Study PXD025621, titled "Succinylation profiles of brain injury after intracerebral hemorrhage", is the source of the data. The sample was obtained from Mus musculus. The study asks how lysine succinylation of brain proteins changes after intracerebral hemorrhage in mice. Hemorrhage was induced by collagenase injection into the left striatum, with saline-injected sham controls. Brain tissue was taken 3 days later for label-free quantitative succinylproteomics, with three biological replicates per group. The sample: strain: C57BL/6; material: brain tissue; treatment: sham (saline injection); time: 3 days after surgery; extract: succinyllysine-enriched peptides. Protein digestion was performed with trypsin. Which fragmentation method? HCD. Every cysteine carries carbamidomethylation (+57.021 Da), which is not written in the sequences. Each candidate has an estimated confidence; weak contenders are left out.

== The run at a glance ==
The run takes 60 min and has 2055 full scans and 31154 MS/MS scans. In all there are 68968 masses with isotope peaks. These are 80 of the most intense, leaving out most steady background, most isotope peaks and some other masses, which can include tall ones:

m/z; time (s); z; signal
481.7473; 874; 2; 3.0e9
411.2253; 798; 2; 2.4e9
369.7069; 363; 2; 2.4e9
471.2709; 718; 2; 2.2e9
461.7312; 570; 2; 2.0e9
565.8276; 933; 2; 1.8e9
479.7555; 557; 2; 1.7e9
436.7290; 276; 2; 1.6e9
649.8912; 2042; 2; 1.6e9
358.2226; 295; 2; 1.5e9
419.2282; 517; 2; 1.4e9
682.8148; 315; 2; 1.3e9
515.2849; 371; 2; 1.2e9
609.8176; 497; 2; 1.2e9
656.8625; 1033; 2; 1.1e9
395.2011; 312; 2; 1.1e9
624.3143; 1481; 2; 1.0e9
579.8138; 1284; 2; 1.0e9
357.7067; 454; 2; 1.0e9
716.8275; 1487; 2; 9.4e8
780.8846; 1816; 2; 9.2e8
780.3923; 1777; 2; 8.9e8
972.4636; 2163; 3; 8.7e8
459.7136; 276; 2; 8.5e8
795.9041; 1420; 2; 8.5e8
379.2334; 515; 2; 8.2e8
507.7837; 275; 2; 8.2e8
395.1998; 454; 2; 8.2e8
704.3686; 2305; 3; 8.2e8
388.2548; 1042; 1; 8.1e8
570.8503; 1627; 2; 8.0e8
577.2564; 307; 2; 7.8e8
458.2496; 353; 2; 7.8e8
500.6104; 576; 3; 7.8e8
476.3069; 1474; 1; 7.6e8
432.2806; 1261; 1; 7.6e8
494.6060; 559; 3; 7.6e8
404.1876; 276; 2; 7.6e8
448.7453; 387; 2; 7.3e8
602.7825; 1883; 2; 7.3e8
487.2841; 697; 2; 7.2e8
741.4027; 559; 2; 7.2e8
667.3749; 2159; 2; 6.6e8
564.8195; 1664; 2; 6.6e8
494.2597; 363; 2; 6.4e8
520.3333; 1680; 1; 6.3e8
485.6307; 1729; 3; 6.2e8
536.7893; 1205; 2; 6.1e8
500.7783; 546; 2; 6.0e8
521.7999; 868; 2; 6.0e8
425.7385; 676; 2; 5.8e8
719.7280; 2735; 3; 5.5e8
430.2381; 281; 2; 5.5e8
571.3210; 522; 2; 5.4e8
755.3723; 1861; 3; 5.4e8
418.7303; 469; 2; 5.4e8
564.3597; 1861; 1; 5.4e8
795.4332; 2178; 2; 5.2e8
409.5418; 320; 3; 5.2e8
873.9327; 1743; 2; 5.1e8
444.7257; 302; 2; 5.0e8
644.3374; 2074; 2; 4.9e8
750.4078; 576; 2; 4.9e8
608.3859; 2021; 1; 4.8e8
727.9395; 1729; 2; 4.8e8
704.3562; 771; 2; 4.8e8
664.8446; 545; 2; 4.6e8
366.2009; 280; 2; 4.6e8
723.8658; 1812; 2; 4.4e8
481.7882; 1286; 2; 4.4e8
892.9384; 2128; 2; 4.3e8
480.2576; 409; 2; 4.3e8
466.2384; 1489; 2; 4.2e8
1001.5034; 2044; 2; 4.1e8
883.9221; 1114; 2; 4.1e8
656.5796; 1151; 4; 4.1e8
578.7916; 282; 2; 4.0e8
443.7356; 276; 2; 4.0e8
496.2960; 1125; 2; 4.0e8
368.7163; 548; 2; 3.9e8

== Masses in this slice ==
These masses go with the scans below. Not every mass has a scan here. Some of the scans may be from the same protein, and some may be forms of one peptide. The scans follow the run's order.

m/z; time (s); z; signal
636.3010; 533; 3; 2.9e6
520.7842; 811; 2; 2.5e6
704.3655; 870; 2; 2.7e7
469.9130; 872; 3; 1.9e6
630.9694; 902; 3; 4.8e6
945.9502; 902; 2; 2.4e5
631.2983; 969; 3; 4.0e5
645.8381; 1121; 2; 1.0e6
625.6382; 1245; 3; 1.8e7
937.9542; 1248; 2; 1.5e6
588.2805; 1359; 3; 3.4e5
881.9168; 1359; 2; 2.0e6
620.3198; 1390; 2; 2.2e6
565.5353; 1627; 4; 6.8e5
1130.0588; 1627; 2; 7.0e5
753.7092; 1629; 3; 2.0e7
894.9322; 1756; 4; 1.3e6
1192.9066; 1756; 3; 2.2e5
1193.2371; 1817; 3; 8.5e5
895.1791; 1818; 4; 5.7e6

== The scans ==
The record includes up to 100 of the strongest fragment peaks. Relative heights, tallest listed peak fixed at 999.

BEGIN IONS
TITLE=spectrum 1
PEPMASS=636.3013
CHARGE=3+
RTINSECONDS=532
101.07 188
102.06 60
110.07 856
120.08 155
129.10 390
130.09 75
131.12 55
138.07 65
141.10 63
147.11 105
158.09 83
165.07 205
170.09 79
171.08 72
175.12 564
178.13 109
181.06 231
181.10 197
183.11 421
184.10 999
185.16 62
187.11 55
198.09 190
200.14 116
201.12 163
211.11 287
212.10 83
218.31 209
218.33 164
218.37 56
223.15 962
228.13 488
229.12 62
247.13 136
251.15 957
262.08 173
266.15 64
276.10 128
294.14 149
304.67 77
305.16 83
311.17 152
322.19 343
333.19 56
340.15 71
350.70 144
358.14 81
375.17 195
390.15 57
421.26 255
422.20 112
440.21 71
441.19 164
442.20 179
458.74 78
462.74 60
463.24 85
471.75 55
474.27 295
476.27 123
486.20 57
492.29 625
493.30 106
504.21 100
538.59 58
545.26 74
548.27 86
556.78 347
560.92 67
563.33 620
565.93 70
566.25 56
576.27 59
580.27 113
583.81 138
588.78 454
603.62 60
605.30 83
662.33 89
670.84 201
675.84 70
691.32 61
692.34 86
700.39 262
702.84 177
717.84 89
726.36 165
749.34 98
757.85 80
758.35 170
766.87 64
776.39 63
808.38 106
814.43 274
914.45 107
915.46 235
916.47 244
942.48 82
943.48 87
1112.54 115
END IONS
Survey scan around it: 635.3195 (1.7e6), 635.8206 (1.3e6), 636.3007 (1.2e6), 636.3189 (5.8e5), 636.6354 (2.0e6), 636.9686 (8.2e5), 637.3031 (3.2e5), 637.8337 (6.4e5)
Ions assigned:
m/z 175.12: y1 +R
m/z 322.19: y2 +F
m/z 421.26: y3 +V
m/z 492.29: y4 +A
m/z 563.33: y5 +A
m/z 700.39: y6 +H
m/z 350.70: y6^2+
m/z 814.43: y7 +N
m/z 942.48: y8 +Q
m/z 471.75: y8^2+
m/z 545.26: y9^2+ +M[Oxidation]
m/z 588.78: y10^2+ +S
m/z 702.84: y11^2+ +K[Succinyl]
m/z 766.87: y12^2+ +Q
m/z 228.13: b2 +LN
m/z 375.17: b3 +M[Oxidation]
m/z 158.09: y1-NH3
m/z 305.16: y2-NH3
m/z 463.24: y8-NH3^2+
m/z 556.78: y10-CH4SO^2+
m/z 580.27: y10-NH3^2+
m/z 670.84: y11-CH4SO^2+
m/z 757.85: y12-H2O^2+
m/z 758.35: y12-NH3^2+
m/z 211.11: b2-NH3
m/z 311.17: b3-CH4SO
m/z 358.14: b3-NH3
m/z 486.20: b4-NH3
m/z 200.14: a2
m/z 390.15: int. NM[Oxidation]Q
m/z 504.21: int. M[Oxidation]QK[Succinyl]
m/z 101.07: imm. Q
m/z 110.07: imm. H
m/z 120.08: imm. F
m/z 943.48: y8 M+1
Rank 1: LNM[Oxidation]QK[Succinyl]SM[Oxidation]QNHAAVFR (confidence 99%)

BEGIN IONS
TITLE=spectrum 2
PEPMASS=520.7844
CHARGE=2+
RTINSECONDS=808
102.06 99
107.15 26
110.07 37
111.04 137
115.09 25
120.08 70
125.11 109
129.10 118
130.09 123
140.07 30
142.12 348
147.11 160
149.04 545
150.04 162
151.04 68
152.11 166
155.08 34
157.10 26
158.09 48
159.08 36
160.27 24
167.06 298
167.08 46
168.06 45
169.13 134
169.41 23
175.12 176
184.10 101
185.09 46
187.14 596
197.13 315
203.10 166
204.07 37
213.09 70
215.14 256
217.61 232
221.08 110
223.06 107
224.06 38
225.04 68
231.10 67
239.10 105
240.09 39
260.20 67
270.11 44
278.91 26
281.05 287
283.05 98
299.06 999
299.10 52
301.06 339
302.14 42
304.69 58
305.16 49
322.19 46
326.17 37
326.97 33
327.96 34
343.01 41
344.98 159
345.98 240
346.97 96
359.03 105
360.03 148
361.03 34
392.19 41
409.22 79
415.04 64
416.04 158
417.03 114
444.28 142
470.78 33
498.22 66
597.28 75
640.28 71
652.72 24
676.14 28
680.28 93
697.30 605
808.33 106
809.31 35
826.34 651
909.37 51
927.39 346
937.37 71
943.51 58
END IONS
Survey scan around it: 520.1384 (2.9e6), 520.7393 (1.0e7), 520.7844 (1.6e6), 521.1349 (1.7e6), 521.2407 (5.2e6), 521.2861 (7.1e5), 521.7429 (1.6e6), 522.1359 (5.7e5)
Ions assigned:
m/z 147.11: y1 +K
m/z 260.20: y2 +I
m/z 444.28: y4 +PS
m/z 943.51: y8
m/z 155.08: b2 +PG
m/z 270.11: b3 +D
m/z 498.22: b4 +K[Succinyl]
m/z 597.28: b5 +V
m/z 129.10: y1-H2O
m/z 130.09: y1-NH3
Rank 1: PGDK[Succinyl]VPSIK (confidence 40%)

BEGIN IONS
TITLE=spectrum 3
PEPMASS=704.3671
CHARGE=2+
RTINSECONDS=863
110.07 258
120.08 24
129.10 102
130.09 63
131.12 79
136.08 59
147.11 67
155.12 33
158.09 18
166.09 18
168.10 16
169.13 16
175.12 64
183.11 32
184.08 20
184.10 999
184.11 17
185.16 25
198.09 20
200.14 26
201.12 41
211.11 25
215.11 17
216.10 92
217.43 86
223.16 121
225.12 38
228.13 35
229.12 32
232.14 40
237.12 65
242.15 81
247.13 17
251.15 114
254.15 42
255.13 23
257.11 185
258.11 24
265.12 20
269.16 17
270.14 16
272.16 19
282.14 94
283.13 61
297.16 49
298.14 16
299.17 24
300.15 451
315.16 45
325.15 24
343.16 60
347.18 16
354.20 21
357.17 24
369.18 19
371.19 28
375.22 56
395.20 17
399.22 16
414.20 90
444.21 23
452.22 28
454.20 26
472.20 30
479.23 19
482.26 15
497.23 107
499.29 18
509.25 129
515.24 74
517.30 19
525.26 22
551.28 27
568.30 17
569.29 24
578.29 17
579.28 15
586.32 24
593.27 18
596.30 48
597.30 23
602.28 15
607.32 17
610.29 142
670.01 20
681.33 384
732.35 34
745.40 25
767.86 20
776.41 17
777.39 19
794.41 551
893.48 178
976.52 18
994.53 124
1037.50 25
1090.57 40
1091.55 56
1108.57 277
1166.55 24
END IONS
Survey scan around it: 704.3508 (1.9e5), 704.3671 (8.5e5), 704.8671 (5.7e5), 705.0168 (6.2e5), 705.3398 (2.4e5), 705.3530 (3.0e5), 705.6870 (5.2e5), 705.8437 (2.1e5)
Ions assigned:
m/z 175.12: y1 +R
m/z 232.14: y2 +G
m/z 395.20: y3 +Y
m/z 452.22: y4 +G
m/z 509.25: y5 +G
m/z 610.29: y6 +T
m/z 681.33: y7 +A
m/z 794.41: y8 +I
m/z 893.48: y9 +V
m/z 994.53: y10 +T
m/z 1108.57: y11 +N
m/z 300.15: b2 +AK[Succinyl]
m/z 414.20: b3 +N
m/z 515.24: b4 +T
m/z 158.09: y1-NH3
m/z 215.11: y2-NH3
m/z 593.27: y6-NH3
m/z 776.41: y8-H2O
m/z 777.39: y8-NH3
m/z 976.52: y10-H2O
m/z 1090.57: y11-H2O
m/z 1091.55: y11-NH3
m/z 282.14: b2-H2O
m/z 283.13: b2-NH3
m/z 497.23: b4-H2O
m/z 596.30: b5-H2O
m/z 272.16: a2
m/z 183.11: int. TV-H2O
m/z 198.09: int. NT-H2O
m/z 201.12: int. TV
m/z 216.10: int. NT
m/z 297.16: int. NTV-H2O
m/z 315.16: int. NTV
m/z 343.16: int. K[Succinyl]N
m/z 444.21: int. K[Succinyl]NT
m/z 136.08: imm. Y
Rank 1: AK[Succinyl]NTVIATGGYGR (confidence 99%)

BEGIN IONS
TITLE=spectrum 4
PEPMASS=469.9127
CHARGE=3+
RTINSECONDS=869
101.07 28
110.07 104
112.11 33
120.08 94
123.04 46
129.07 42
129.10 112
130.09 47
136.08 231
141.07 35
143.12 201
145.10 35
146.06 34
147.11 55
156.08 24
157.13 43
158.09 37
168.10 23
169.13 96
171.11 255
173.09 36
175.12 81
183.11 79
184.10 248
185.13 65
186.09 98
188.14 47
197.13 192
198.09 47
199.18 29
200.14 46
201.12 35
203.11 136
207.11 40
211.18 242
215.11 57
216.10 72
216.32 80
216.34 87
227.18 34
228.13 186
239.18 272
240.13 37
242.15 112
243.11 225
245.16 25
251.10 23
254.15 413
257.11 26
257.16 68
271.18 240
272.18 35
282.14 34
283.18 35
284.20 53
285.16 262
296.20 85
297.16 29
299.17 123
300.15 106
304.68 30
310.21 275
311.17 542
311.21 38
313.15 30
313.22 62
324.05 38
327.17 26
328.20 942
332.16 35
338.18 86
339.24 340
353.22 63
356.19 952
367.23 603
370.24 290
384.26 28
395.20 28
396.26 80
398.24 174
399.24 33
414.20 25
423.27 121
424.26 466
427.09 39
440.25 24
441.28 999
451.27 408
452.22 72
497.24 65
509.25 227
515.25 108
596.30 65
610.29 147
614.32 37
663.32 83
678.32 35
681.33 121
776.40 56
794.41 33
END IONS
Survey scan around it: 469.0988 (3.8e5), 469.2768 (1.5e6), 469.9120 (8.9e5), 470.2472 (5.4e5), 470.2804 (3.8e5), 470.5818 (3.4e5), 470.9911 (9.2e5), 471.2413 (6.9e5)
The same neutral mass as scan 3, in a different charge state and at about the same time. Recurring here: scan 3's b4, y1, y3, y4, y5, y6, y7 and y8.
Ions assigned:
m/z 175.12: y1 +R
m/z 395.20: y3 +YG
m/z 452.22: y4 +G
m/z 509.25: y5 +G
m/z 610.29: y6 +T
m/z 681.33: y7 +A
m/z 794.41: y8 +I
m/z 300.15: b2 +AK[Succinyl]
m/z 414.20: b3 +N
m/z 515.25: b4 +T
m/z 614.32: b5 +V
m/z 158.09: y1-NH3
m/z 215.11: y2-NH3
m/z 663.32: y7-H2O
m/z 332.16: y7-H2O^2+
m/z 776.40: y8-H2O
m/z 282.14: b2-H2O
m/z 497.24: b4-H2O
m/z 596.30: b5-H2O
m/z 136.08: imm. Y
Rank 1: AK[Succinyl]NTVIATGGYGR (confidence 90%)

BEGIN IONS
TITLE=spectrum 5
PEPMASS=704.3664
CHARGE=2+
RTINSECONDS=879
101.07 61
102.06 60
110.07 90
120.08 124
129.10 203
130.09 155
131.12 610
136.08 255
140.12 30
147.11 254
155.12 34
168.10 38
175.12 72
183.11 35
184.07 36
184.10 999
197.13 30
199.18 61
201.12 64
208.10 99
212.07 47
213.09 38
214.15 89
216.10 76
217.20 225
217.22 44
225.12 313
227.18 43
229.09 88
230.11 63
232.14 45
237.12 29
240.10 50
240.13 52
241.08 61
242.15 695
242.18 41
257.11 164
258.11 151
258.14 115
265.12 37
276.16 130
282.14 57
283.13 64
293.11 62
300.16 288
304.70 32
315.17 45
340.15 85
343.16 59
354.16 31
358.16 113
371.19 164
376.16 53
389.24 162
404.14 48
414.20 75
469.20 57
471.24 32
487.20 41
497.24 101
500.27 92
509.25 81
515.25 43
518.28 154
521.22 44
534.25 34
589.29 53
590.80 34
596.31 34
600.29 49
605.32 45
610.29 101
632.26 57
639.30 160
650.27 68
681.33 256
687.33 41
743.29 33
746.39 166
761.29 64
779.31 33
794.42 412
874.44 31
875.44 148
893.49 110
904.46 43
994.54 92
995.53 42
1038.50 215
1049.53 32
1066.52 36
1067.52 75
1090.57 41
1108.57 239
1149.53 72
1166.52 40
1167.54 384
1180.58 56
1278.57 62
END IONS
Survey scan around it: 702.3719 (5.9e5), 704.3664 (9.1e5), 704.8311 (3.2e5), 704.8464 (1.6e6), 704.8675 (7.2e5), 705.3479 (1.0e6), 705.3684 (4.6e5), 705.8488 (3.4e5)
The same precursor as scan 3 and at about the same time. Shared peaks include scan 3's y2, y5, y6, y7, y8, y9, y10 and y11.
Ions assigned:
m/z 175.12: y1 +R
m/z 232.14: y2 +G
m/z 509.25: y5 +GGY
m/z 610.29: y6 +T
m/z 681.33: y7 +A
m/z 794.42: y8 +I
m/z 893.49: y9 +V
m/z 994.54: y10 +T
m/z 1108.57: y11 +N
m/z 300.16: b2 +AK[Succinyl]
m/z 414.20: b3 +N
m/z 515.25: b4 +T
m/z 1090.57: y11-H2O
m/z 282.14: b2-H2O
m/z 283.13: b2-NH3
m/z 497.24: b4-H2O
m/z 216.10: int. TGG
m/z 230.11: int. ATG
m/z 315.17: int. NTV
m/z 136.08: imm. Y
Rank 1: AK[Succinyl]NTVIATGGYGR (confidence 99%)

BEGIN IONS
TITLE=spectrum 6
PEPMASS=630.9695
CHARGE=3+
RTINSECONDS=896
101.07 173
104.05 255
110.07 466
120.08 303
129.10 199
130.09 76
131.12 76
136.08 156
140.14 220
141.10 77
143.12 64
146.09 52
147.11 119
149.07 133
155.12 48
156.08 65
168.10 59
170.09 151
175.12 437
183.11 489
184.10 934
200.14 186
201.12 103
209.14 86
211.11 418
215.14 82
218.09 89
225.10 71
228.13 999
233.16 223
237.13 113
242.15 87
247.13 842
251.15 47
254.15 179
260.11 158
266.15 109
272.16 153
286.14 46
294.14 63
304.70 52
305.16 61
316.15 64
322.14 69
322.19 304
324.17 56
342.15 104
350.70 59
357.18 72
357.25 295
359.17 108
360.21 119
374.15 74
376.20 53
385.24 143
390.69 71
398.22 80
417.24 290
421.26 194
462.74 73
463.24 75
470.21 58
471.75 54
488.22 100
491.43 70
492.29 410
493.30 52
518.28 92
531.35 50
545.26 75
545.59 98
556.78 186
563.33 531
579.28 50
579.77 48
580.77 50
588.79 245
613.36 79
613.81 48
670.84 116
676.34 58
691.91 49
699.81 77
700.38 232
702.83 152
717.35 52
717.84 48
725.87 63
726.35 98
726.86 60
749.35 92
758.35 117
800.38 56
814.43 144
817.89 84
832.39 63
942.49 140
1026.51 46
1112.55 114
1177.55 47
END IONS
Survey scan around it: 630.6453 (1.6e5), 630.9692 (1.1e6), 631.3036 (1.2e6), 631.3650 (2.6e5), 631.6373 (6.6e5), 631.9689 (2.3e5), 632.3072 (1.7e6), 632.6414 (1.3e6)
Compared with scan 1, the neutral mass is about 16.00 Da lighter. Shared peaks include that scan's y6, y6^2+, y7, y8, y8^2+, y9^2+, y10^2+ and y11^2+. Moved by the same mass: scan 1's b3 to 359.17.
Ions assigned:
m/z 175.12: y1 +R
m/z 322.19: y2 +F
m/z 421.26: y3 +V
m/z 492.29: y4 +A
m/z 563.33: y5 +A
m/z 700.38: y6 +H
m/z 350.70: y6^2+
m/z 814.43: y7 +N
m/z 942.49: y8 +Q
m/z 471.75: y8^2+
m/z 545.26: y9^2+ +M[Oxidation]
m/z 588.79: y10^2+ +S
m/z 702.83: y11^2+ +K[Succinyl]
m/z 832.39: y13^2+ +MQ
m/z 228.13: b2 +LN
m/z 359.17: b3 +M
m/z 305.16: y2-NH3
m/z 463.24: y8-NH3^2+
m/z 556.78: y10-CH4SO^2+
m/z 579.77: y10-H2O^2+
m/z 670.84: y11-CH4SO^2+
m/z 758.35: y12-NH3^2+
m/z 800.38: y13-CH4SO^2+
m/z 211.11: b2-NH3
m/z 342.15: b3-NH3
m/z 470.21: b4-NH3
m/z 200.14: a2
m/z 242.15: int. AAV
m/z 260.11: int. MQ
m/z 316.15: int. K[Succinyl]S
m/z 357.18: int. QK[Succinyl]
m/z 374.15: int. NMQ
m/z 488.22: int. MQK[Succinyl]
m/z 101.07: imm. Q
m/z 104.05: imm. M
m/z 110.07: imm. H
m/z 120.08: imm. F
Rank 1: LNMQK[Succinyl]SM[Oxidation]QNHAAVFR (confidence 99%)

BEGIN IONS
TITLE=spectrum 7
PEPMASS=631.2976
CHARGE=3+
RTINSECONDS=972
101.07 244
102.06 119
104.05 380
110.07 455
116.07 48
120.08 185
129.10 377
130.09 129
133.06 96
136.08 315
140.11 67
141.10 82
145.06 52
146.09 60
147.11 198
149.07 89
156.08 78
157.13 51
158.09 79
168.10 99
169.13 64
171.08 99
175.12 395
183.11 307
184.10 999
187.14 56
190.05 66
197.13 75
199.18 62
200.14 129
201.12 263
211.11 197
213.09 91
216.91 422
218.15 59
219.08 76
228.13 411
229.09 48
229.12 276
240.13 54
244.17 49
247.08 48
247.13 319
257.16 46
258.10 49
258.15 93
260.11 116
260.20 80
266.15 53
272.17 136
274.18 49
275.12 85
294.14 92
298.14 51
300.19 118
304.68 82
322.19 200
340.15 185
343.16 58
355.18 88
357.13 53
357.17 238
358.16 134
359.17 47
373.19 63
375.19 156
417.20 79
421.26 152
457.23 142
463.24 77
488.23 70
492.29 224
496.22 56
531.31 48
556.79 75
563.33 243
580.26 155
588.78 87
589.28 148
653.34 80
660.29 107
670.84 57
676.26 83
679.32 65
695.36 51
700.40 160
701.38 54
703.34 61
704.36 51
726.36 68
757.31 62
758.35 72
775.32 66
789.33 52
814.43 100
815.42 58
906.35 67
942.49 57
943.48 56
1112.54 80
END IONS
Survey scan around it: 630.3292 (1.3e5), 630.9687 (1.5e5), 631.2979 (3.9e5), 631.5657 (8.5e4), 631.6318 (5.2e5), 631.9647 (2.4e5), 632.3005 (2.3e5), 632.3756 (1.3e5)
Relative to scan 6, this peptide measures about 0.98 Da heavier. Recurring here: scan 6's b2, b3, y1, y2, y3, y4, y5 and y6. Shifted by that mass, divided by the ion's charge: scan 6's y7 to 815.42, y8 to 943.48, y10^2+ to 589.28, y11^2+ to 703.34.
Ions assigned:
m/z 175.12: y1 +R
m/z 322.19: y2 +F
m/z 421.26: y3 +V
m/z 492.29: y4 +A
m/z 563.33: y5 +A
m/z 700.40: y6 +H
m/z 815.42: y7 +N[Deamidated]
m/z 943.48: y8 +Q
m/z 589.28: y10^2+ +SM[Oxidation]
m/z 703.34: y11^2+ +K[Succinyl]
m/z 228.13: b2 +LN
m/z 359.17: b3 +M
m/z 158.09: y1-NH3
m/z 580.26: y10-H2O^2+
m/z 758.35: y12-H2O^2+
m/z 211.11: b2-NH3
m/z 200.14: a2
m/z 101.07: imm. Q
m/z 104.05: imm. M
m/z 110.07: imm. H
m/z 120.08: imm. F
Rank 1: LNMQK[Succinyl]SM[Oxidation]QN[Deamidated]HAAVFR (confidence 60%); or LNMQK[Succinyl]SM[Oxidation]Q[Deamidated]NHAAVFR (confidence 20%); or LNMQ[Deamidated]K[Succinyl]SM[Oxidation]QNHAAVFR (confidence 5%)

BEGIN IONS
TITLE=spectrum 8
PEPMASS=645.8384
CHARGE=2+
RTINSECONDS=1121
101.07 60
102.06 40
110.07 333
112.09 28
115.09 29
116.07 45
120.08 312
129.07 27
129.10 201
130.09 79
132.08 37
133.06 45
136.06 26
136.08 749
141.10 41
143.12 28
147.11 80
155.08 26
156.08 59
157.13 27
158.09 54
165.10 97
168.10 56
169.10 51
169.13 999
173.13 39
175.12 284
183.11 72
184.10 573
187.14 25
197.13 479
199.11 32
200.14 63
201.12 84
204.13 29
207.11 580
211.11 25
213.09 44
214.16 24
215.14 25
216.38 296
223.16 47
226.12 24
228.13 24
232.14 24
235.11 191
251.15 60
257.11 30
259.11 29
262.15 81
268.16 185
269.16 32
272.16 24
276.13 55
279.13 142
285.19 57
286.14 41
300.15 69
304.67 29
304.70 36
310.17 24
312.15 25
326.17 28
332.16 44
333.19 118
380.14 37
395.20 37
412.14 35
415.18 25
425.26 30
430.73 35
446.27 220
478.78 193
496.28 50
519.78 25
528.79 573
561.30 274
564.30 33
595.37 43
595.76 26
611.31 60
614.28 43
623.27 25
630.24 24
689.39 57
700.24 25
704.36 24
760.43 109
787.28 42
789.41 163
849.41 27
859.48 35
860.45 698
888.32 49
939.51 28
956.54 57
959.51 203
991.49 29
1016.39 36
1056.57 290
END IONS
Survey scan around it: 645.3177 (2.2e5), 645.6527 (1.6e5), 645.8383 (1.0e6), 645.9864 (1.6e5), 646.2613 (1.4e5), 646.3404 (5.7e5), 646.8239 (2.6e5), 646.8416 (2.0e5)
Ions assigned:
m/z 175.12: y1 +R
m/z 262.15: y2 +S
m/z 333.19: y3 +A
m/z 446.27: y4 +L
m/z 561.30: y5 +D
m/z 789.41: y6 +K[Succinyl]
m/z 860.45: y7 +A
m/z 430.73: y7^2+
m/z 959.51: y8 +V
m/z 1056.57: y9 +P
m/z 528.79: y9^2+
m/z 235.11: b2 +YA
m/z 332.16: b3 +P
m/z 158.09: y1-NH3
m/z 519.78: y9-H2O^2+
m/z 207.11: a2
m/z 141.10: int. AP-CO
m/z 169.10: int. AP
m/z 169.13: int. PV-CO
m/z 197.13: int. PV
m/z 268.16: int. APV
m/z 272.16: int. LAS
m/z 300.15: int. AK[Succinyl]
m/z 415.18: int. AK[Succinyl]D
m/z 496.28: int. PVAK[Succinyl]
m/z 611.31: int. PVAK[Succinyl]D
m/z 112.09: imm. R-NH3
m/z 136.08: imm. Y
Rank 1: YAPVAK[Succinyl]DLASR (confidence 99%)

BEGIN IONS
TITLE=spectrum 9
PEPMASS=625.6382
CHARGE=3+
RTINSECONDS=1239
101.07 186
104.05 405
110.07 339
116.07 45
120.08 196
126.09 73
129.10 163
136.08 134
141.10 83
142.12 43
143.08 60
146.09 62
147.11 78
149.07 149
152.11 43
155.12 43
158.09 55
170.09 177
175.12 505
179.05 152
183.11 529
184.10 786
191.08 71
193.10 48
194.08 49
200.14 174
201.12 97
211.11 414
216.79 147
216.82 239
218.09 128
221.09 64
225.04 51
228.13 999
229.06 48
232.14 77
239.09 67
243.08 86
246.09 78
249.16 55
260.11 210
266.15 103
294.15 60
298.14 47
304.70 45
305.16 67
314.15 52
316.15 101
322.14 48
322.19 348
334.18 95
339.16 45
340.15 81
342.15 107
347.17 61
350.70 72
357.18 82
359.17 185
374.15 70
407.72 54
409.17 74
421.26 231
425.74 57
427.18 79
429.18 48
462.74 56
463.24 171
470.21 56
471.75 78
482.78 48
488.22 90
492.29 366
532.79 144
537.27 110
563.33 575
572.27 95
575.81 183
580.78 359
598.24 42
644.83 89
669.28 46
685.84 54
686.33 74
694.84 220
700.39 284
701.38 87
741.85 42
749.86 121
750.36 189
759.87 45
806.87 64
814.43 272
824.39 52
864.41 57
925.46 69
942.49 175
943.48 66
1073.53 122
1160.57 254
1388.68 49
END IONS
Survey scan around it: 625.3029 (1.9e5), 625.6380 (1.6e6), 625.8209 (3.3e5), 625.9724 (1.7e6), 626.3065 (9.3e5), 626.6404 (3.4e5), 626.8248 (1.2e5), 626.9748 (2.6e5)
Compared with scan 6, the neutral mass is about 15.99 Da lighter. Shared peaks include that scan's y3, y4, y5, y6, y6^2+, y7, y8 and y8^2+. Moved by the same mass, divided by the ion's charge: scan 6's y9^2+ to 537.27, y10^2+ to 580.78, y11^2+ to 694.84, y13^2+ to 824.39.
Ions assigned:
m/z 175.12: y1 +R
m/z 322.19: y2 +F
m/z 421.26: y3 +V
m/z 492.29: y4 +A
m/z 563.33: y5 +A
m/z 700.39: y6 +H
m/z 350.70: y6^2+
m/z 814.43: y7 +N
m/z 407.72: y7^2+
m/z 942.49: y8 +Q
m/z 471.75: y8^2+
m/z 1073.53: y9 +M
m/z 537.27: y9^2+
m/z 1160.57: y10 +S
m/z 580.78: y10^2+
m/z 1388.68: y11 +K[Succinyl]
m/z 694.84: y11^2+
m/z 824.39: y13^2+ +MQ
m/z 228.13: b2 +LN
m/z 359.17: b3 +M
m/z 158.09: y1-NH3
m/z 305.16: y2-NH3
m/z 925.46: y8-NH3
m/z 463.24: y8-NH3^2+
m/z 572.27: y10-NH3^2+
m/z 685.84: y11-H2O^2+
m/z 686.33: y11-NH3^2+
m/z 749.86: y12-H2O^2+
m/z 750.36: y12-NH3^2+
m/z 211.11: b2-NH3
m/z 342.15: b3-NH3
m/z 470.21: b4-NH3
m/z 200.14: a2
m/z 143.08: int. AA
m/z 218.09: int. NM-CO
m/z 246.09: int. NM
m/z 260.11: int. MQ
m/z 298.14: int. K[Succinyl]S-H2O
m/z 316.15: int. K[Succinyl]S
m/z 357.18: int. QK[Succinyl]
m/z 374.15: int. NMQ
m/z 488.22: int. MQK[Succinyl]
m/z 101.07: imm. Q
m/z 104.05: imm. M
m/z 110.07: imm. H
m/z 120.08: imm. F
Rank 1: LNMQK[Succinyl]SMQNHAAVFR (confidence 99%)

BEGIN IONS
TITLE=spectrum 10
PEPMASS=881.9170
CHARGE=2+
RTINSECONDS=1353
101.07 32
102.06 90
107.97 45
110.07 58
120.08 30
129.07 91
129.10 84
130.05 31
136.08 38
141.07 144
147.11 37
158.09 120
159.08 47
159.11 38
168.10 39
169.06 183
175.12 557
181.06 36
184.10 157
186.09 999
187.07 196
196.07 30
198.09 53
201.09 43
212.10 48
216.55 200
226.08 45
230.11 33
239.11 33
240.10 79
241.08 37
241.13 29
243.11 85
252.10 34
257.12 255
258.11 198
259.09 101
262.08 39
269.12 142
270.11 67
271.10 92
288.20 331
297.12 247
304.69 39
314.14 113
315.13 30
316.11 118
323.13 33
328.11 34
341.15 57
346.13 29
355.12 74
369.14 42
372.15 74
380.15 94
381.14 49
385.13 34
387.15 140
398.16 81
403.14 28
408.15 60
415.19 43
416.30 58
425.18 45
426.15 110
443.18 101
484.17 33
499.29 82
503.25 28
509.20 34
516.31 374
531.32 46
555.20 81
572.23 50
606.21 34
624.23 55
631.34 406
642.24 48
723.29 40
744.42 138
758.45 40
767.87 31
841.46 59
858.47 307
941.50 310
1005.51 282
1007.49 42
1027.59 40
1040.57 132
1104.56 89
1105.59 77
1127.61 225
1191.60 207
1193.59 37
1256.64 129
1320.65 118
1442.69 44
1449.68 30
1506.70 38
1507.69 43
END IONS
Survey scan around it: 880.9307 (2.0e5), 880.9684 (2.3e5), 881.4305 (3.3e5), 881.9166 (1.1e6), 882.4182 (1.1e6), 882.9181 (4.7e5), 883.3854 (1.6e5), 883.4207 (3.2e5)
Ions assigned:
m/z 175.12: y1 +R
m/z 288.20: y2 +L
m/z 516.31: y3 +K[Succinyl]
m/z 631.34: y4 +D
m/z 744.42: y5 +L
m/z 858.47: y6 +N
m/z 1005.51: y7 +M[Oxidation]
m/z 503.25: y7^2+
m/z 1104.56: y8 +V
m/z 1191.60: y9 +S
m/z 1320.65: y10 +E
m/z 1449.68: y11 +E
m/z 1506.70: y12 +G
m/z 186.09: b2 +AN
m/z 257.12: b3 +A
m/z 314.14: b4 +G
m/z 443.18: b5 +E
m/z 572.23: b6 +E
m/z 499.29: y3-NH3
m/z 941.50: y7-CH4SO
m/z 1040.57: y8-CH4SO
m/z 1127.61: y9-CH4SO
m/z 1256.64: y10-CH4SO
m/z 169.06: b2-NH3
m/z 239.11: b3-H2O
m/z 240.10: b3-NH3
m/z 297.12: b4-NH3
m/z 425.18: b5-H2O
m/z 426.15: b5-NH3
m/z 555.20: b6-NH3
m/z 642.24: b7-NH3
m/z 158.09: a2
m/z 415.19: a5
m/z 101.07: int. AG-CO
m/z 129.07: int. AG
m/z 159.08: int. GE-CO
m/z 187.07: int. GE
m/z 241.08: int. EE-H2O
m/z 243.11: int. NAG
m/z 258.11: int. AGE
m/z 259.09: int. EE
m/z 262.08: int. M[Oxidation]N
m/z 316.11: int. GEE
m/z 328.11: int. EES-H2O
m/z 346.13: int. EES
m/z 372.15: int. NAGE
m/z 387.15: int. AGEE
m/z 403.14: int. GEES
m/z 102.06: imm. E
Rank 1: ANAGEESVM[Oxidation]NLDK[Succinyl]LR (confidence 99%)

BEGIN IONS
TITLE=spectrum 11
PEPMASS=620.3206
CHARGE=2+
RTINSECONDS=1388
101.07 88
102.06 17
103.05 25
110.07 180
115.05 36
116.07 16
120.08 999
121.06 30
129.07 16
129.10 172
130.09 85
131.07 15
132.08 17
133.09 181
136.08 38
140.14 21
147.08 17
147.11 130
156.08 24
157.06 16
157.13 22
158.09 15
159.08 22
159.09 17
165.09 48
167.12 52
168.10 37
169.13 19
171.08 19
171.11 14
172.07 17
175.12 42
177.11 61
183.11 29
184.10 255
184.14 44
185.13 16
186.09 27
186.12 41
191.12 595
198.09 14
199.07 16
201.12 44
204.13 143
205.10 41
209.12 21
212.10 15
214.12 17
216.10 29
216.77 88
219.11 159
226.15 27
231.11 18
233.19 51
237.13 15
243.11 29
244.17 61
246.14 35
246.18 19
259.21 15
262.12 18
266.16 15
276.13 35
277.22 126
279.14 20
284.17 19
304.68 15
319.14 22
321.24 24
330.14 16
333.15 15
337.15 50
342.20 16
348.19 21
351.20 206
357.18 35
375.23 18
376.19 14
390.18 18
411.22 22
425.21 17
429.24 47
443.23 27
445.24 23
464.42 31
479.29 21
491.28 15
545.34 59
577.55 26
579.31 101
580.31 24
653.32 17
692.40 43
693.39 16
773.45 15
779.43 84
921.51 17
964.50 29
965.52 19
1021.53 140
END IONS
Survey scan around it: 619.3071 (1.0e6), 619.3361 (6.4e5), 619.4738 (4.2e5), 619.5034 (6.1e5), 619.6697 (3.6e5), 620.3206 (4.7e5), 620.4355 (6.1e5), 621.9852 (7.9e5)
Ions assigned:
m/z 147.11: y1 +K
m/z 204.13: y2 +G
m/z 351.20: y3 +F
m/z 579.31: y4 +K[Succinyl]
m/z 692.40: y5 +L
m/z 779.43: y6 +S
m/z 964.50: y8 +GQ
m/z 1021.53: y9 +G
m/z 219.11: b2 +AF
m/z 276.13: b3 +G
m/z 333.15: b4 +G
m/z 129.10: y1-H2O
m/z 130.09: y1-NH3
m/z 186.12: y2-H2O
m/z 445.24: y7-H2O^2+
m/z 191.12: a2
m/z 115.05: int. GG
m/z 158.09: int. GQ-CO
m/z 183.11: int. SL-H2O
m/z 186.09: int. GQ
m/z 198.09: int. QS-H2O
m/z 201.12: int. SL
m/z 205.10: int. FG
m/z 216.10: int. QS
m/z 243.11: int. GGQ
m/z 262.12: int. FGG
m/z 330.14: int. GGQS
m/z 342.20: int. LK[Succinyl]
m/z 348.19: int. K[Succinyl]F-CO
m/z 376.19: int. K[Succinyl]F
m/z 390.18: int. FGGQ
m/z 411.22: int. SLK[Succinyl]-H2O
m/z 429.24: int. SLK[Succinyl]
m/z 101.07: imm. Q
m/z 120.08: imm. F
Rank 1: AFGGQSLK[Succinyl]FGK (confidence 99%)

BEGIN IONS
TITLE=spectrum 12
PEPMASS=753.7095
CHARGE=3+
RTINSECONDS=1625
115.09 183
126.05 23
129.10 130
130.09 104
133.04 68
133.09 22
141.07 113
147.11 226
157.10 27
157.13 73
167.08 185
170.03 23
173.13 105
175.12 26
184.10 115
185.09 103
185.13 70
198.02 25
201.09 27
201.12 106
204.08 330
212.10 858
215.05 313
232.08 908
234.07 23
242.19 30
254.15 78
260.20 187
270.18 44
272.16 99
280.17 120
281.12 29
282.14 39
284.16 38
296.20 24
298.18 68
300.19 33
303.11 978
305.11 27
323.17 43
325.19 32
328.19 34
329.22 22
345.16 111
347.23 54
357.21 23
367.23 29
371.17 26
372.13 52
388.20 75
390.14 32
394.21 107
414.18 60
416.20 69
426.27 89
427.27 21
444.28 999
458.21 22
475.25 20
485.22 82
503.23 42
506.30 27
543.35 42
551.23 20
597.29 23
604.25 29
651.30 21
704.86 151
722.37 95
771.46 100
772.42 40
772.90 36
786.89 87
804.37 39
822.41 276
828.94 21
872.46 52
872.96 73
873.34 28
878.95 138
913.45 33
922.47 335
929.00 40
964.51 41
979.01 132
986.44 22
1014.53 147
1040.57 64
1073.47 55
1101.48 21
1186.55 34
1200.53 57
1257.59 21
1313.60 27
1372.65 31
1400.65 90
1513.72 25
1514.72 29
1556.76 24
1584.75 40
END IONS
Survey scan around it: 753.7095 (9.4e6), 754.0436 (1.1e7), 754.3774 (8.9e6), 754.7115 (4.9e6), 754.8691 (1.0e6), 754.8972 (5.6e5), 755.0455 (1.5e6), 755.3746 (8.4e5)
Ions assigned:
m/z 147.11: y1 +K
m/z 260.20: y2 +I
m/z 347.23: y3 +S
m/z 444.28: y4 +P
m/z 543.35: y5 +V
m/z 771.46: y6 +K[Succinyl]
m/z 1040.57: y9 +PGD
m/z 722.37: y12^2+ +SCR
m/z 786.89: y13^2+ +E
m/z 822.41: y14^2+ +A
m/z 878.95: y15^2+ +I
m/z 922.47: y16^2+ +S
m/z 979.01: y17^2+ +L
m/z 1014.53: y18^2+ +A
m/z 232.08: b2 +AC
m/z 303.11: b3 +A
m/z 416.20: b4 +L
m/z 503.23: b5 +S
m/z 129.10: y1-H2O
m/z 130.09: y1-NH3
m/z 242.19: y2-H2O
m/z 329.22: y3-H2O
m/z 426.27: y4-H2O
m/z 913.45: y16-H2O^2+
m/z 485.22: b5-H2O
m/z 204.08: a2
m/z 388.20: a4
m/z 157.10: int. PS-CO
m/z 157.13: int. AL-CO
m/z 167.08: int. PS-H2O
m/z 173.13: int. LS-CO
m/z 185.09: int. PS
m/z 185.13: int. AL
m/z 201.09: int. AE
m/z 201.12: int. LS
m/z 254.15: int. ALS-H2O
m/z 272.16: int. ALS
m/z 280.17: int. PSI-H2O
m/z 284.16: int. VPS
m/z 298.18: int. PSI
m/z 300.19: int. K[Succinyl]V-CO
m/z 328.19: int. K[Succinyl]V
m/z 345.16: int. CAL
m/z 597.29: int. PGDK[Succinyl]V
m/z 133.04: imm. C(cam)
Rank 1: ACALSIAESCRPGDK[Succinyl]VPSIK (confidence 99%)

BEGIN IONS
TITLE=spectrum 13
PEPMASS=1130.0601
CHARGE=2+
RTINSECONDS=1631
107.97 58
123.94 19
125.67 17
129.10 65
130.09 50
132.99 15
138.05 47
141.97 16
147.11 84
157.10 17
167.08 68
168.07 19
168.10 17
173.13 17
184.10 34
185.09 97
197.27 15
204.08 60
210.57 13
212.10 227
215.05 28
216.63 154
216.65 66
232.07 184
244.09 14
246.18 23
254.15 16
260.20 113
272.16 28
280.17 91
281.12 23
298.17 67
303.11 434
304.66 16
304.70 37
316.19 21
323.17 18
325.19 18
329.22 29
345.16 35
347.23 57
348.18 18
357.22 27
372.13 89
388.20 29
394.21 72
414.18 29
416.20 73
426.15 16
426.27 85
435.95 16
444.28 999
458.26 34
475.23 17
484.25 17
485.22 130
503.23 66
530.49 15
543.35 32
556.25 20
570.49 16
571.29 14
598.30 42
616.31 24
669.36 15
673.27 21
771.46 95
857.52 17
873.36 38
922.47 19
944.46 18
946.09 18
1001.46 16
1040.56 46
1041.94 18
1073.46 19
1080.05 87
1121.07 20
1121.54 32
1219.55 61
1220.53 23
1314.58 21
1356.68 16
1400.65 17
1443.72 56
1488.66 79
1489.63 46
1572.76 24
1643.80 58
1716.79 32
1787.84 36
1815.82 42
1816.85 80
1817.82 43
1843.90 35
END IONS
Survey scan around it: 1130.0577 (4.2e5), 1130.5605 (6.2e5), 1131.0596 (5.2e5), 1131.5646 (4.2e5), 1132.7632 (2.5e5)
The same neutral mass as scan 12, in a different charge state and at about the same time. Shared peaks include scan 12's y1, y2, y3, y4, y5, y6, y9 and y16^2+.
Ions assigned:
m/z 147.11: y1 +K
m/z 260.20: y2 +I
m/z 347.23: y3 +S
m/z 444.28: y4 +P
m/z 543.35: y5 +V
m/z 771.46: y6 +K[Succinyl]
m/z 1040.56: y9 +PGD
m/z 1443.72: y12 +SCR
m/z 1572.76: y13 +E
m/z 1643.80: y14 +A
m/z 922.47: y16^2+ +SI
m/z 232.07: b2 +AC
m/z 303.11: b3 +A
m/z 416.20: b4 +L
m/z 503.23: b5 +S
m/z 616.31: b6 +I
m/z 1219.55: b11
m/z 1488.66: b14 +PGD
m/z 1815.82: b16 +K[Succinyl]V
m/z 129.10: y1-H2O
m/z 130.09: y1-NH3
m/z 329.22: y3-H2O
m/z 426.27: y4-H2O
m/z 485.22: b5-H2O
m/z 598.30: b6-H2O
m/z 388.20: a4
m/z 475.23: a5
m/z 1787.84: a16
m/z 1121.54: precursor-NH3^2+
m/z 157.10: int. PS-CO
m/z 167.08: int. PS-H2O
m/z 185.09: int. PS
m/z 254.15: int. ALS-H2O
m/z 272.16: int. ALS
m/z 280.17: int. PSI-H2O
m/z 298.17: int. PSI
m/z 345.16: int. CAL
Rank 1: ACALSIAESCRPGDK[Succinyl]VPSIK (confidence 99%)

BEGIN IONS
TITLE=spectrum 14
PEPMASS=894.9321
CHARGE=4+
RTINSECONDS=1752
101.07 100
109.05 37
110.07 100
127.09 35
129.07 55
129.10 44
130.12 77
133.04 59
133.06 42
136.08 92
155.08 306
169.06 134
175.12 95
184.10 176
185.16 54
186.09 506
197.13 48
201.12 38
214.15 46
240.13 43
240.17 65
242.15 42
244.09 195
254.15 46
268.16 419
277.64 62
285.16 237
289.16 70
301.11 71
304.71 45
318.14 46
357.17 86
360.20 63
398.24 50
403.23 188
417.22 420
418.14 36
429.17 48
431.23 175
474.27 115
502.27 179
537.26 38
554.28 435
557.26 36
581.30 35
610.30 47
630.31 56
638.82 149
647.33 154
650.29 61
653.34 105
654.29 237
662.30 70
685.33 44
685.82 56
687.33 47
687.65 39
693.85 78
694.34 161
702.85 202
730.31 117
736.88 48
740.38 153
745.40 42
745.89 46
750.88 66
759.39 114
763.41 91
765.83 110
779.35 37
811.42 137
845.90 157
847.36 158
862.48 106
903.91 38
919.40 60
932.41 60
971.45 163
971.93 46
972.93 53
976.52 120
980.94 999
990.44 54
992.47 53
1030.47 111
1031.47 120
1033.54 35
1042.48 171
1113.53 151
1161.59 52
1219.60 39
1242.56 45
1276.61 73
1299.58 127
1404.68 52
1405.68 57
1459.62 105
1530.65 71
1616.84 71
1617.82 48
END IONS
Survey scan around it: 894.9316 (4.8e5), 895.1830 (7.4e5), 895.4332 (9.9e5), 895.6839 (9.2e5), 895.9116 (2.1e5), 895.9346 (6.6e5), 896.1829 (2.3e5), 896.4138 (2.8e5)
Ions assigned:
m/z 175.12: y1 +R
m/z 289.16: y2 +N
m/z 360.20: y3 +A
m/z 417.22: y4 +G
m/z 554.28: y5 +H
m/z 277.64: y5^2+
m/z 653.34: y6 +V
m/z 740.38: y7 +S
m/z 811.42: y8 +A
m/z 971.45: y9 +C
m/z 1042.48: y10 +A
m/z 1113.53: y11 +A
m/z 557.26: y11^2+
m/z 1242.56: y12 +E
m/z 1299.58: y13 +G
m/z 650.29: y13^2+
m/z 1459.62: y14 +C
m/z 730.31: y14^2+
m/z 1530.65: y15 +A
m/z 765.83: y15^2+
m/z 847.36: y16^2+ +Y
m/z 903.91: y17^2+ +L
m/z 932.41: y18^2+ +G
m/z 980.94: y19^2+ +P
m/z 654.29: y19^3+
m/z 1030.47: y20^2+ +V
m/z 687.33: y20^3+
m/z 186.09: b2 +GQ
m/z 285.16: b3 +V
m/z 398.24: b4 +L
m/z 763.41: b6 +K[Succinyl]H
m/z 862.48: b7 +V
m/z 976.52: b8 +N
m/z 1033.54: b9 +G
m/z 1161.59: b10 +Q
m/z 581.30: b10^2+
m/z 1276.61: b11 +D
m/z 638.82: b11^2+
m/z 1404.68: b12 +Q
m/z 702.85: b12^2+
m/z 759.39: b13^2+ +I
m/z 1616.84: b14 +V
m/z 537.26: y5-NH3
m/z 971.93: y19-H2O^2+
m/z 169.06: b2-NH3
m/z 745.40: b6-H2O
m/z 630.31: b11-NH3^2+
m/z 693.85: b12-H2O^2+
m/z 694.34: b12-NH3^2+
m/z 750.88: b13-NH3^2+
m/z 127.09: int. PG-CO
m/z 129.07: int. GA
m/z 155.08: int. PG
m/z 197.13: int. VP
m/z 214.15: int. QI-CO
m/z 242.15: int. QI
m/z 244.09: int. QD
m/z 254.15: int. VPG
m/z 268.16: int. PGL
m/z 301.11: int. GQD
m/z 357.17: int. DQI
m/z 418.14: int. ACGE
m/z 429.17: int. GQDQ
m/z 431.23: int. PGLY
m/z 502.27: int. PGLYA
m/z 662.30: int. PGLYAC
m/z 101.07: imm. Q
m/z 110.07: imm. H
m/z 133.04: imm. C(cam)
m/z 136.08: imm. Y
m/z 1405.68: b12 M+1
Rank 1: GQVLK[Succinyl]HVNGQDQIVPGLYACGEAACASVHGANR (confidence 99%)

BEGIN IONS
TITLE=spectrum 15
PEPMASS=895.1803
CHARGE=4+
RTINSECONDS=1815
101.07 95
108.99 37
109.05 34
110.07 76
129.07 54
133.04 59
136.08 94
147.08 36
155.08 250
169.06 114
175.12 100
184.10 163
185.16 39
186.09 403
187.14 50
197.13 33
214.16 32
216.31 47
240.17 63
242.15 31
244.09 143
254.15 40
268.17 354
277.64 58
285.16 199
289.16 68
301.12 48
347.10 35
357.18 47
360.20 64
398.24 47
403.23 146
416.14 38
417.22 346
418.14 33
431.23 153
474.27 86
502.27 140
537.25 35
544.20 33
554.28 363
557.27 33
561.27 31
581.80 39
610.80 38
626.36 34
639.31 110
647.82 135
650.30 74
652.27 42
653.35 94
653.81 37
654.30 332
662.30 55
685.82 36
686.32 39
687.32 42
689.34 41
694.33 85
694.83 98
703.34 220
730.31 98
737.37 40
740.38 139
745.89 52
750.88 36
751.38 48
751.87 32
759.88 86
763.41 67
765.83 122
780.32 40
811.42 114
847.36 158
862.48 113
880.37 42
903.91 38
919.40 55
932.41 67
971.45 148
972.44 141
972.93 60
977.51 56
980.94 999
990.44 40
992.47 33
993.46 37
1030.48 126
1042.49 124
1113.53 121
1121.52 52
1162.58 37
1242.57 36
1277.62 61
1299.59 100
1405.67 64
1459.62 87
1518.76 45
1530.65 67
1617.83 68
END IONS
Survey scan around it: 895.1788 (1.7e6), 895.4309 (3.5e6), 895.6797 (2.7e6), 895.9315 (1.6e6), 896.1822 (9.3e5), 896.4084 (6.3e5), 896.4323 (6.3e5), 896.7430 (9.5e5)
Compared with scan 14, this peptide measures about 0.99 Da heavier. The peaks in common include that scan's y15^2+, y16^2+, y17^2+, y18^2+, y19^2+, y19^3+, y20^2+ and y20^3+. Moved by the same mass, divided by the ion's charge: that scan's b8 to 977.51, b10 to 1162.58, b10^2+ to 581.80, b11 to 1277.62, b11^2+ to 639.31.
Ions assigned:
m/z 175.12: y1 +R
m/z 289.16: y2 +N
m/z 360.20: y3 +A
m/z 417.22: y4 +G
m/z 554.28: y5 +H
m/z 277.64: y5^2+
m/z 653.35: y6 +V
m/z 740.38: y7 +S
m/z 811.42: y8 +A
m/z 971.45: y9 +C
m/z 1042.49: y10 +A
m/z 1113.53: y11 +A
m/z 557.27: y11^2+
m/z 1242.57: y12 +E
m/z 1299.59: y13 +G
m/z 650.30: y13^2+
m/z 1459.62: y14 +C
m/z 730.31: y14^2+
m/z 1530.65: y15 +A
m/z 765.83: y15^2+
m/z 847.36: y16^2+ +Y
m/z 903.91: y17^2+ +L
m/z 932.41: y18^2+ +G
m/z 980.94: y19^2+ +P
m/z 654.30: y19^3+
m/z 1030.48: y20^2+ +V
m/z 687.32: y20^3+
m/z 186.09: b2 +GQ
m/z 285.16: b3 +V
m/z 398.24: b4 +L
m/z 626.36: b5 +K[Succinyl]
m/z 763.41: b6 +H
m/z 862.48: b7 +V
m/z 977.51: b8 +N[Deamidated]
m/z 1162.58: b10 +GQ
m/z 581.80: b10^2+
m/z 1277.62: b11 +D
m/z 639.31: b11^2+
m/z 1405.67: b12 +Q
m/z 703.34: b12^2+
m/z 1518.76: b13 +I
m/z 759.88: b13^2+
m/z 1617.83: b14 +V
m/z 537.25: y5-NH3
m/z 169.06: b2-NH3
m/z 694.33: b12-H2O^2+
m/z 694.83: b12-NH3^2+
m/z 750.88: b13-H2O^2+
m/z 129.07: int. GA
m/z 155.08: int. PG
m/z 197.13: int. VP
m/z 214.16: int. QI-CO
m/z 242.15: int. QI
m/z 244.09: int. QD
m/z 254.15: int. VPG
m/z 268.17: int. PGL
m/z 301.12: int. N[Deamidated]GQ
m/z 347.10: int. CGE
m/z 357.18: int. DQI
m/z 416.14: int. N[Deamidated]GQD
m/z 418.14: int. ACGE
m/z 431.23: int. PGLY
m/z 502.27: int. PGLYA
m/z 662.30: int. PGLYAC
m/z 101.07: imm. Q
m/z 110.07: imm. H
m/z 133.04: imm. C(cam)
m/z 136.08: imm. Y
m/z 751.38: b13-H2O^2+ M+1
Rank 1: GQVLK[Succinyl]HVN[Deamidated]GQDQIVPGLYACGEAACASVHGANR (confidence 90%)

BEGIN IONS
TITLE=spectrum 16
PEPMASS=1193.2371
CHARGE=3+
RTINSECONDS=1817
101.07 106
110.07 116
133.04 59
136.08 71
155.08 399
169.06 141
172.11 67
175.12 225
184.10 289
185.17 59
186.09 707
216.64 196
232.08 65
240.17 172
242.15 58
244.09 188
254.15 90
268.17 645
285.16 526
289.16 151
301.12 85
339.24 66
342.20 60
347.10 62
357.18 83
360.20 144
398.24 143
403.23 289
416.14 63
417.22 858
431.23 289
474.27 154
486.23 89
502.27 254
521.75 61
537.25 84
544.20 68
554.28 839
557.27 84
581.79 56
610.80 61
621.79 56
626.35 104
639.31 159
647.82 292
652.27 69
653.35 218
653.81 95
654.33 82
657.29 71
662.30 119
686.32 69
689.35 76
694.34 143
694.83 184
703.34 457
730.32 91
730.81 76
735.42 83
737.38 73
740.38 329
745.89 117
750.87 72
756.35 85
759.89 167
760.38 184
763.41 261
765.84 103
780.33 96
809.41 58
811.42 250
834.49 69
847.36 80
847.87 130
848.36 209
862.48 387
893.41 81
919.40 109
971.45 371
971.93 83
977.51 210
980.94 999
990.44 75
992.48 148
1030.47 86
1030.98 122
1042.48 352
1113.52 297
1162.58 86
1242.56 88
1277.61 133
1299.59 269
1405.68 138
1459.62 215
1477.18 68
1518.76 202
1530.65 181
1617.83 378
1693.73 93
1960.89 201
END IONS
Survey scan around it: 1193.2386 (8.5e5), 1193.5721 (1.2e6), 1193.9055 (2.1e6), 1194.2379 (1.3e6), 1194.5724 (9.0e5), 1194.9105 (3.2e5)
The same neutral mass as scan 15, in a different charge state and at about the same time. Shared peaks include that scan's y13, y14, y14^2+, y15, y15^2+, y16^2+, y19^2+ and y20^2+.
Ions assigned:
m/z 175.12: y1 +R
m/z 289.16: y2 +N
m/z 360.20: y3 +A
m/z 417.22: y4 +G
m/z 554.28: y5 +H
m/z 653.35: y6 +V
m/z 740.38: y7 +S
m/z 811.42: y8 +A
m/z 971.45: y9 +C
m/z 486.23: y9^2+
m/z 1042.48: y10 +A
m/z 521.75: y10^2+
m/z 1113.52: y11 +A
m/z 557.27: y11^2+
m/z 1242.56: y12 +E
m/z 621.79: y12^2+
m/z 1299.59: y13 +G
m/z 1459.62: y14 +C
m/z 730.32: y14^2+
m/z 1530.65: y15 +A
m/z 765.84: y15^2+
m/z 1693.73: y16 +Y
m/z 847.36: y16^2+
m/z 1960.89: y19 +PGL
m/z 980.94: y19^2+
m/z 1030.47: y20^2+ +V
m/z 186.09: b2 +GQ
m/z 285.16: b3 +V
m/z 398.24: b4 +L
m/z 626.35: b5 +K[Succinyl]
m/z 763.41: b6 +H
m/z 862.48: b7 +V
m/z 977.51: b8 +N[Deamidated]
m/z 1162.58: b10 +GQ
m/z 581.79: b10^2+
m/z 1277.61: b11 +D
m/z 639.31: b11^2+
m/z 1405.68: b12 +Q
m/z 703.34: b12^2+
m/z 1518.76: b13 +I
m/z 759.89: b13^2+
m/z 1617.83: b14 +V
m/z 809.41: b14^2+
m/z 537.25: y5-NH3
m/z 971.93: y19-H2O^2+
m/z 169.06: b2-NH3
m/z 694.34: b12-H2O^2+
m/z 694.83: b12-NH3^2+
m/z 750.87: b13-H2O^2+
m/z 735.42: a6
m/z 834.49: a7
m/z 155.08: int. PG
m/z 232.08: int. AC
m/z 242.15: int. QI
m/z 244.09: int. QD
m/z 254.15: int. VPG
m/z 268.17: int. PGL
m/z 301.12: int. N[Deamidated]GQ
m/z 342.20: int. LK[Succinyl]
m/z 347.10: int. CGE
m/z 357.18: int. DQI
m/z 416.14: int. N[Deamidated]GQD
m/z 431.23: int. PGLY
m/z 502.27: int. PGLYA
m/z 662.30: int. PGLYAC
m/z 101.07: imm. Q
m/z 110.07: imm. H
m/z 133.04: imm. C(cam)
m/z 136.08: imm. Y
m/z 760.38: b13^2+ M+1
m/z 847.87: y16^2+ M+1
m/z 848.36: y16^2+ M+2
m/z 1030.98: y20^2+ M+1
Rank 1: GQVLK[Succinyl]HVN[Deamidated]GQDQIVPGLYACGEAACASVHGANR (confidence 90%)

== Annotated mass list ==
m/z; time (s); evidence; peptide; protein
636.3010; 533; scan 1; LNM[Oxidation]QK[Succinyl]SM[Oxidation]QNHAAVFR; Sdha
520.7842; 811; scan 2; PGDK[Succinyl]VPSIK (only a guess); Sdha, if the peptide is right
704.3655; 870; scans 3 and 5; AK[Succinyl]NTVIATGGYGR; Sdha
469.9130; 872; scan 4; AK[Succinyl]NTVIATGGYGR; Sdha
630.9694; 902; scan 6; LNMQK[Succinyl]SM[Oxidation]QNHAAVFR; Sdha
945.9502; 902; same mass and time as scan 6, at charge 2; LNMQK[Succinyl]SM[Oxidation]QNHAAVFR; Sdha
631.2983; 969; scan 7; LNMQK[Succinyl]SM[Oxidation]QN[Deamidated]HAAVFR (uncertain); Sdha
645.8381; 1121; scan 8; YAPVAK[Succinyl]DLASR; Sdha
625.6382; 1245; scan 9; LNMQK[Succinyl]SMQNHAAVFR; Sdha
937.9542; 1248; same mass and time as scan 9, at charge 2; LNMQK[Succinyl]SMQNHAAVFR; Sdha
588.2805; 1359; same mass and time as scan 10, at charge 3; ANAGEESVM[Oxidation]NLDK[Succinyl]LR; Sdha
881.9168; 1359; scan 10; ANAGEESVM[Oxidation]NLDK[Succinyl]LR; Sdha
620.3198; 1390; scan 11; AFGGQSLK[Succinyl]FGK; Sdha
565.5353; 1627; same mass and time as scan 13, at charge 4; ACALSIAESCRPGDK[Succinyl]VPSIK; Sdha
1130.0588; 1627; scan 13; ACALSIAESCRPGDK[Succinyl]VPSIK; Sdha
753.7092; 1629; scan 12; ACALSIAESCRPGDK[Succinyl]VPSIK; Sdha
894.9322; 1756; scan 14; GQVLK[Succinyl]HVNGQDQIVPGLYACGEAACASVHGANR; Sdha
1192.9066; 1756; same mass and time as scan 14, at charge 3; GQVLK[Succinyl]HVNGQDQIVPGLYACGEAACASVHGANR; Sdha
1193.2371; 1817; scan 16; GQVLK[Succinyl]HVN[Deamidated]GQDQIVPGLYACGEAACASVHGANR; Sdha
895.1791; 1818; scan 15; GQVLK[Succinyl]HVN[Deamidated]GQDQIVPGLYACGEAACASVHGANR; Sdha

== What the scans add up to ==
- Scans 1, 3, 4, 5, 6, 7, 8, 9, 10, 11, 12, 13, 14, 15 and 16: 7 peptides of Succinate dehydrogenase [ubiquinone] flavoprotein subunit, mitochondrial (Sdha, Q8K2B3). These scans cover residues 172-182, 249-261, 330-340, 419-451, 466-500 and 513-527 of its 664 residues. Scan 2 may belong here too.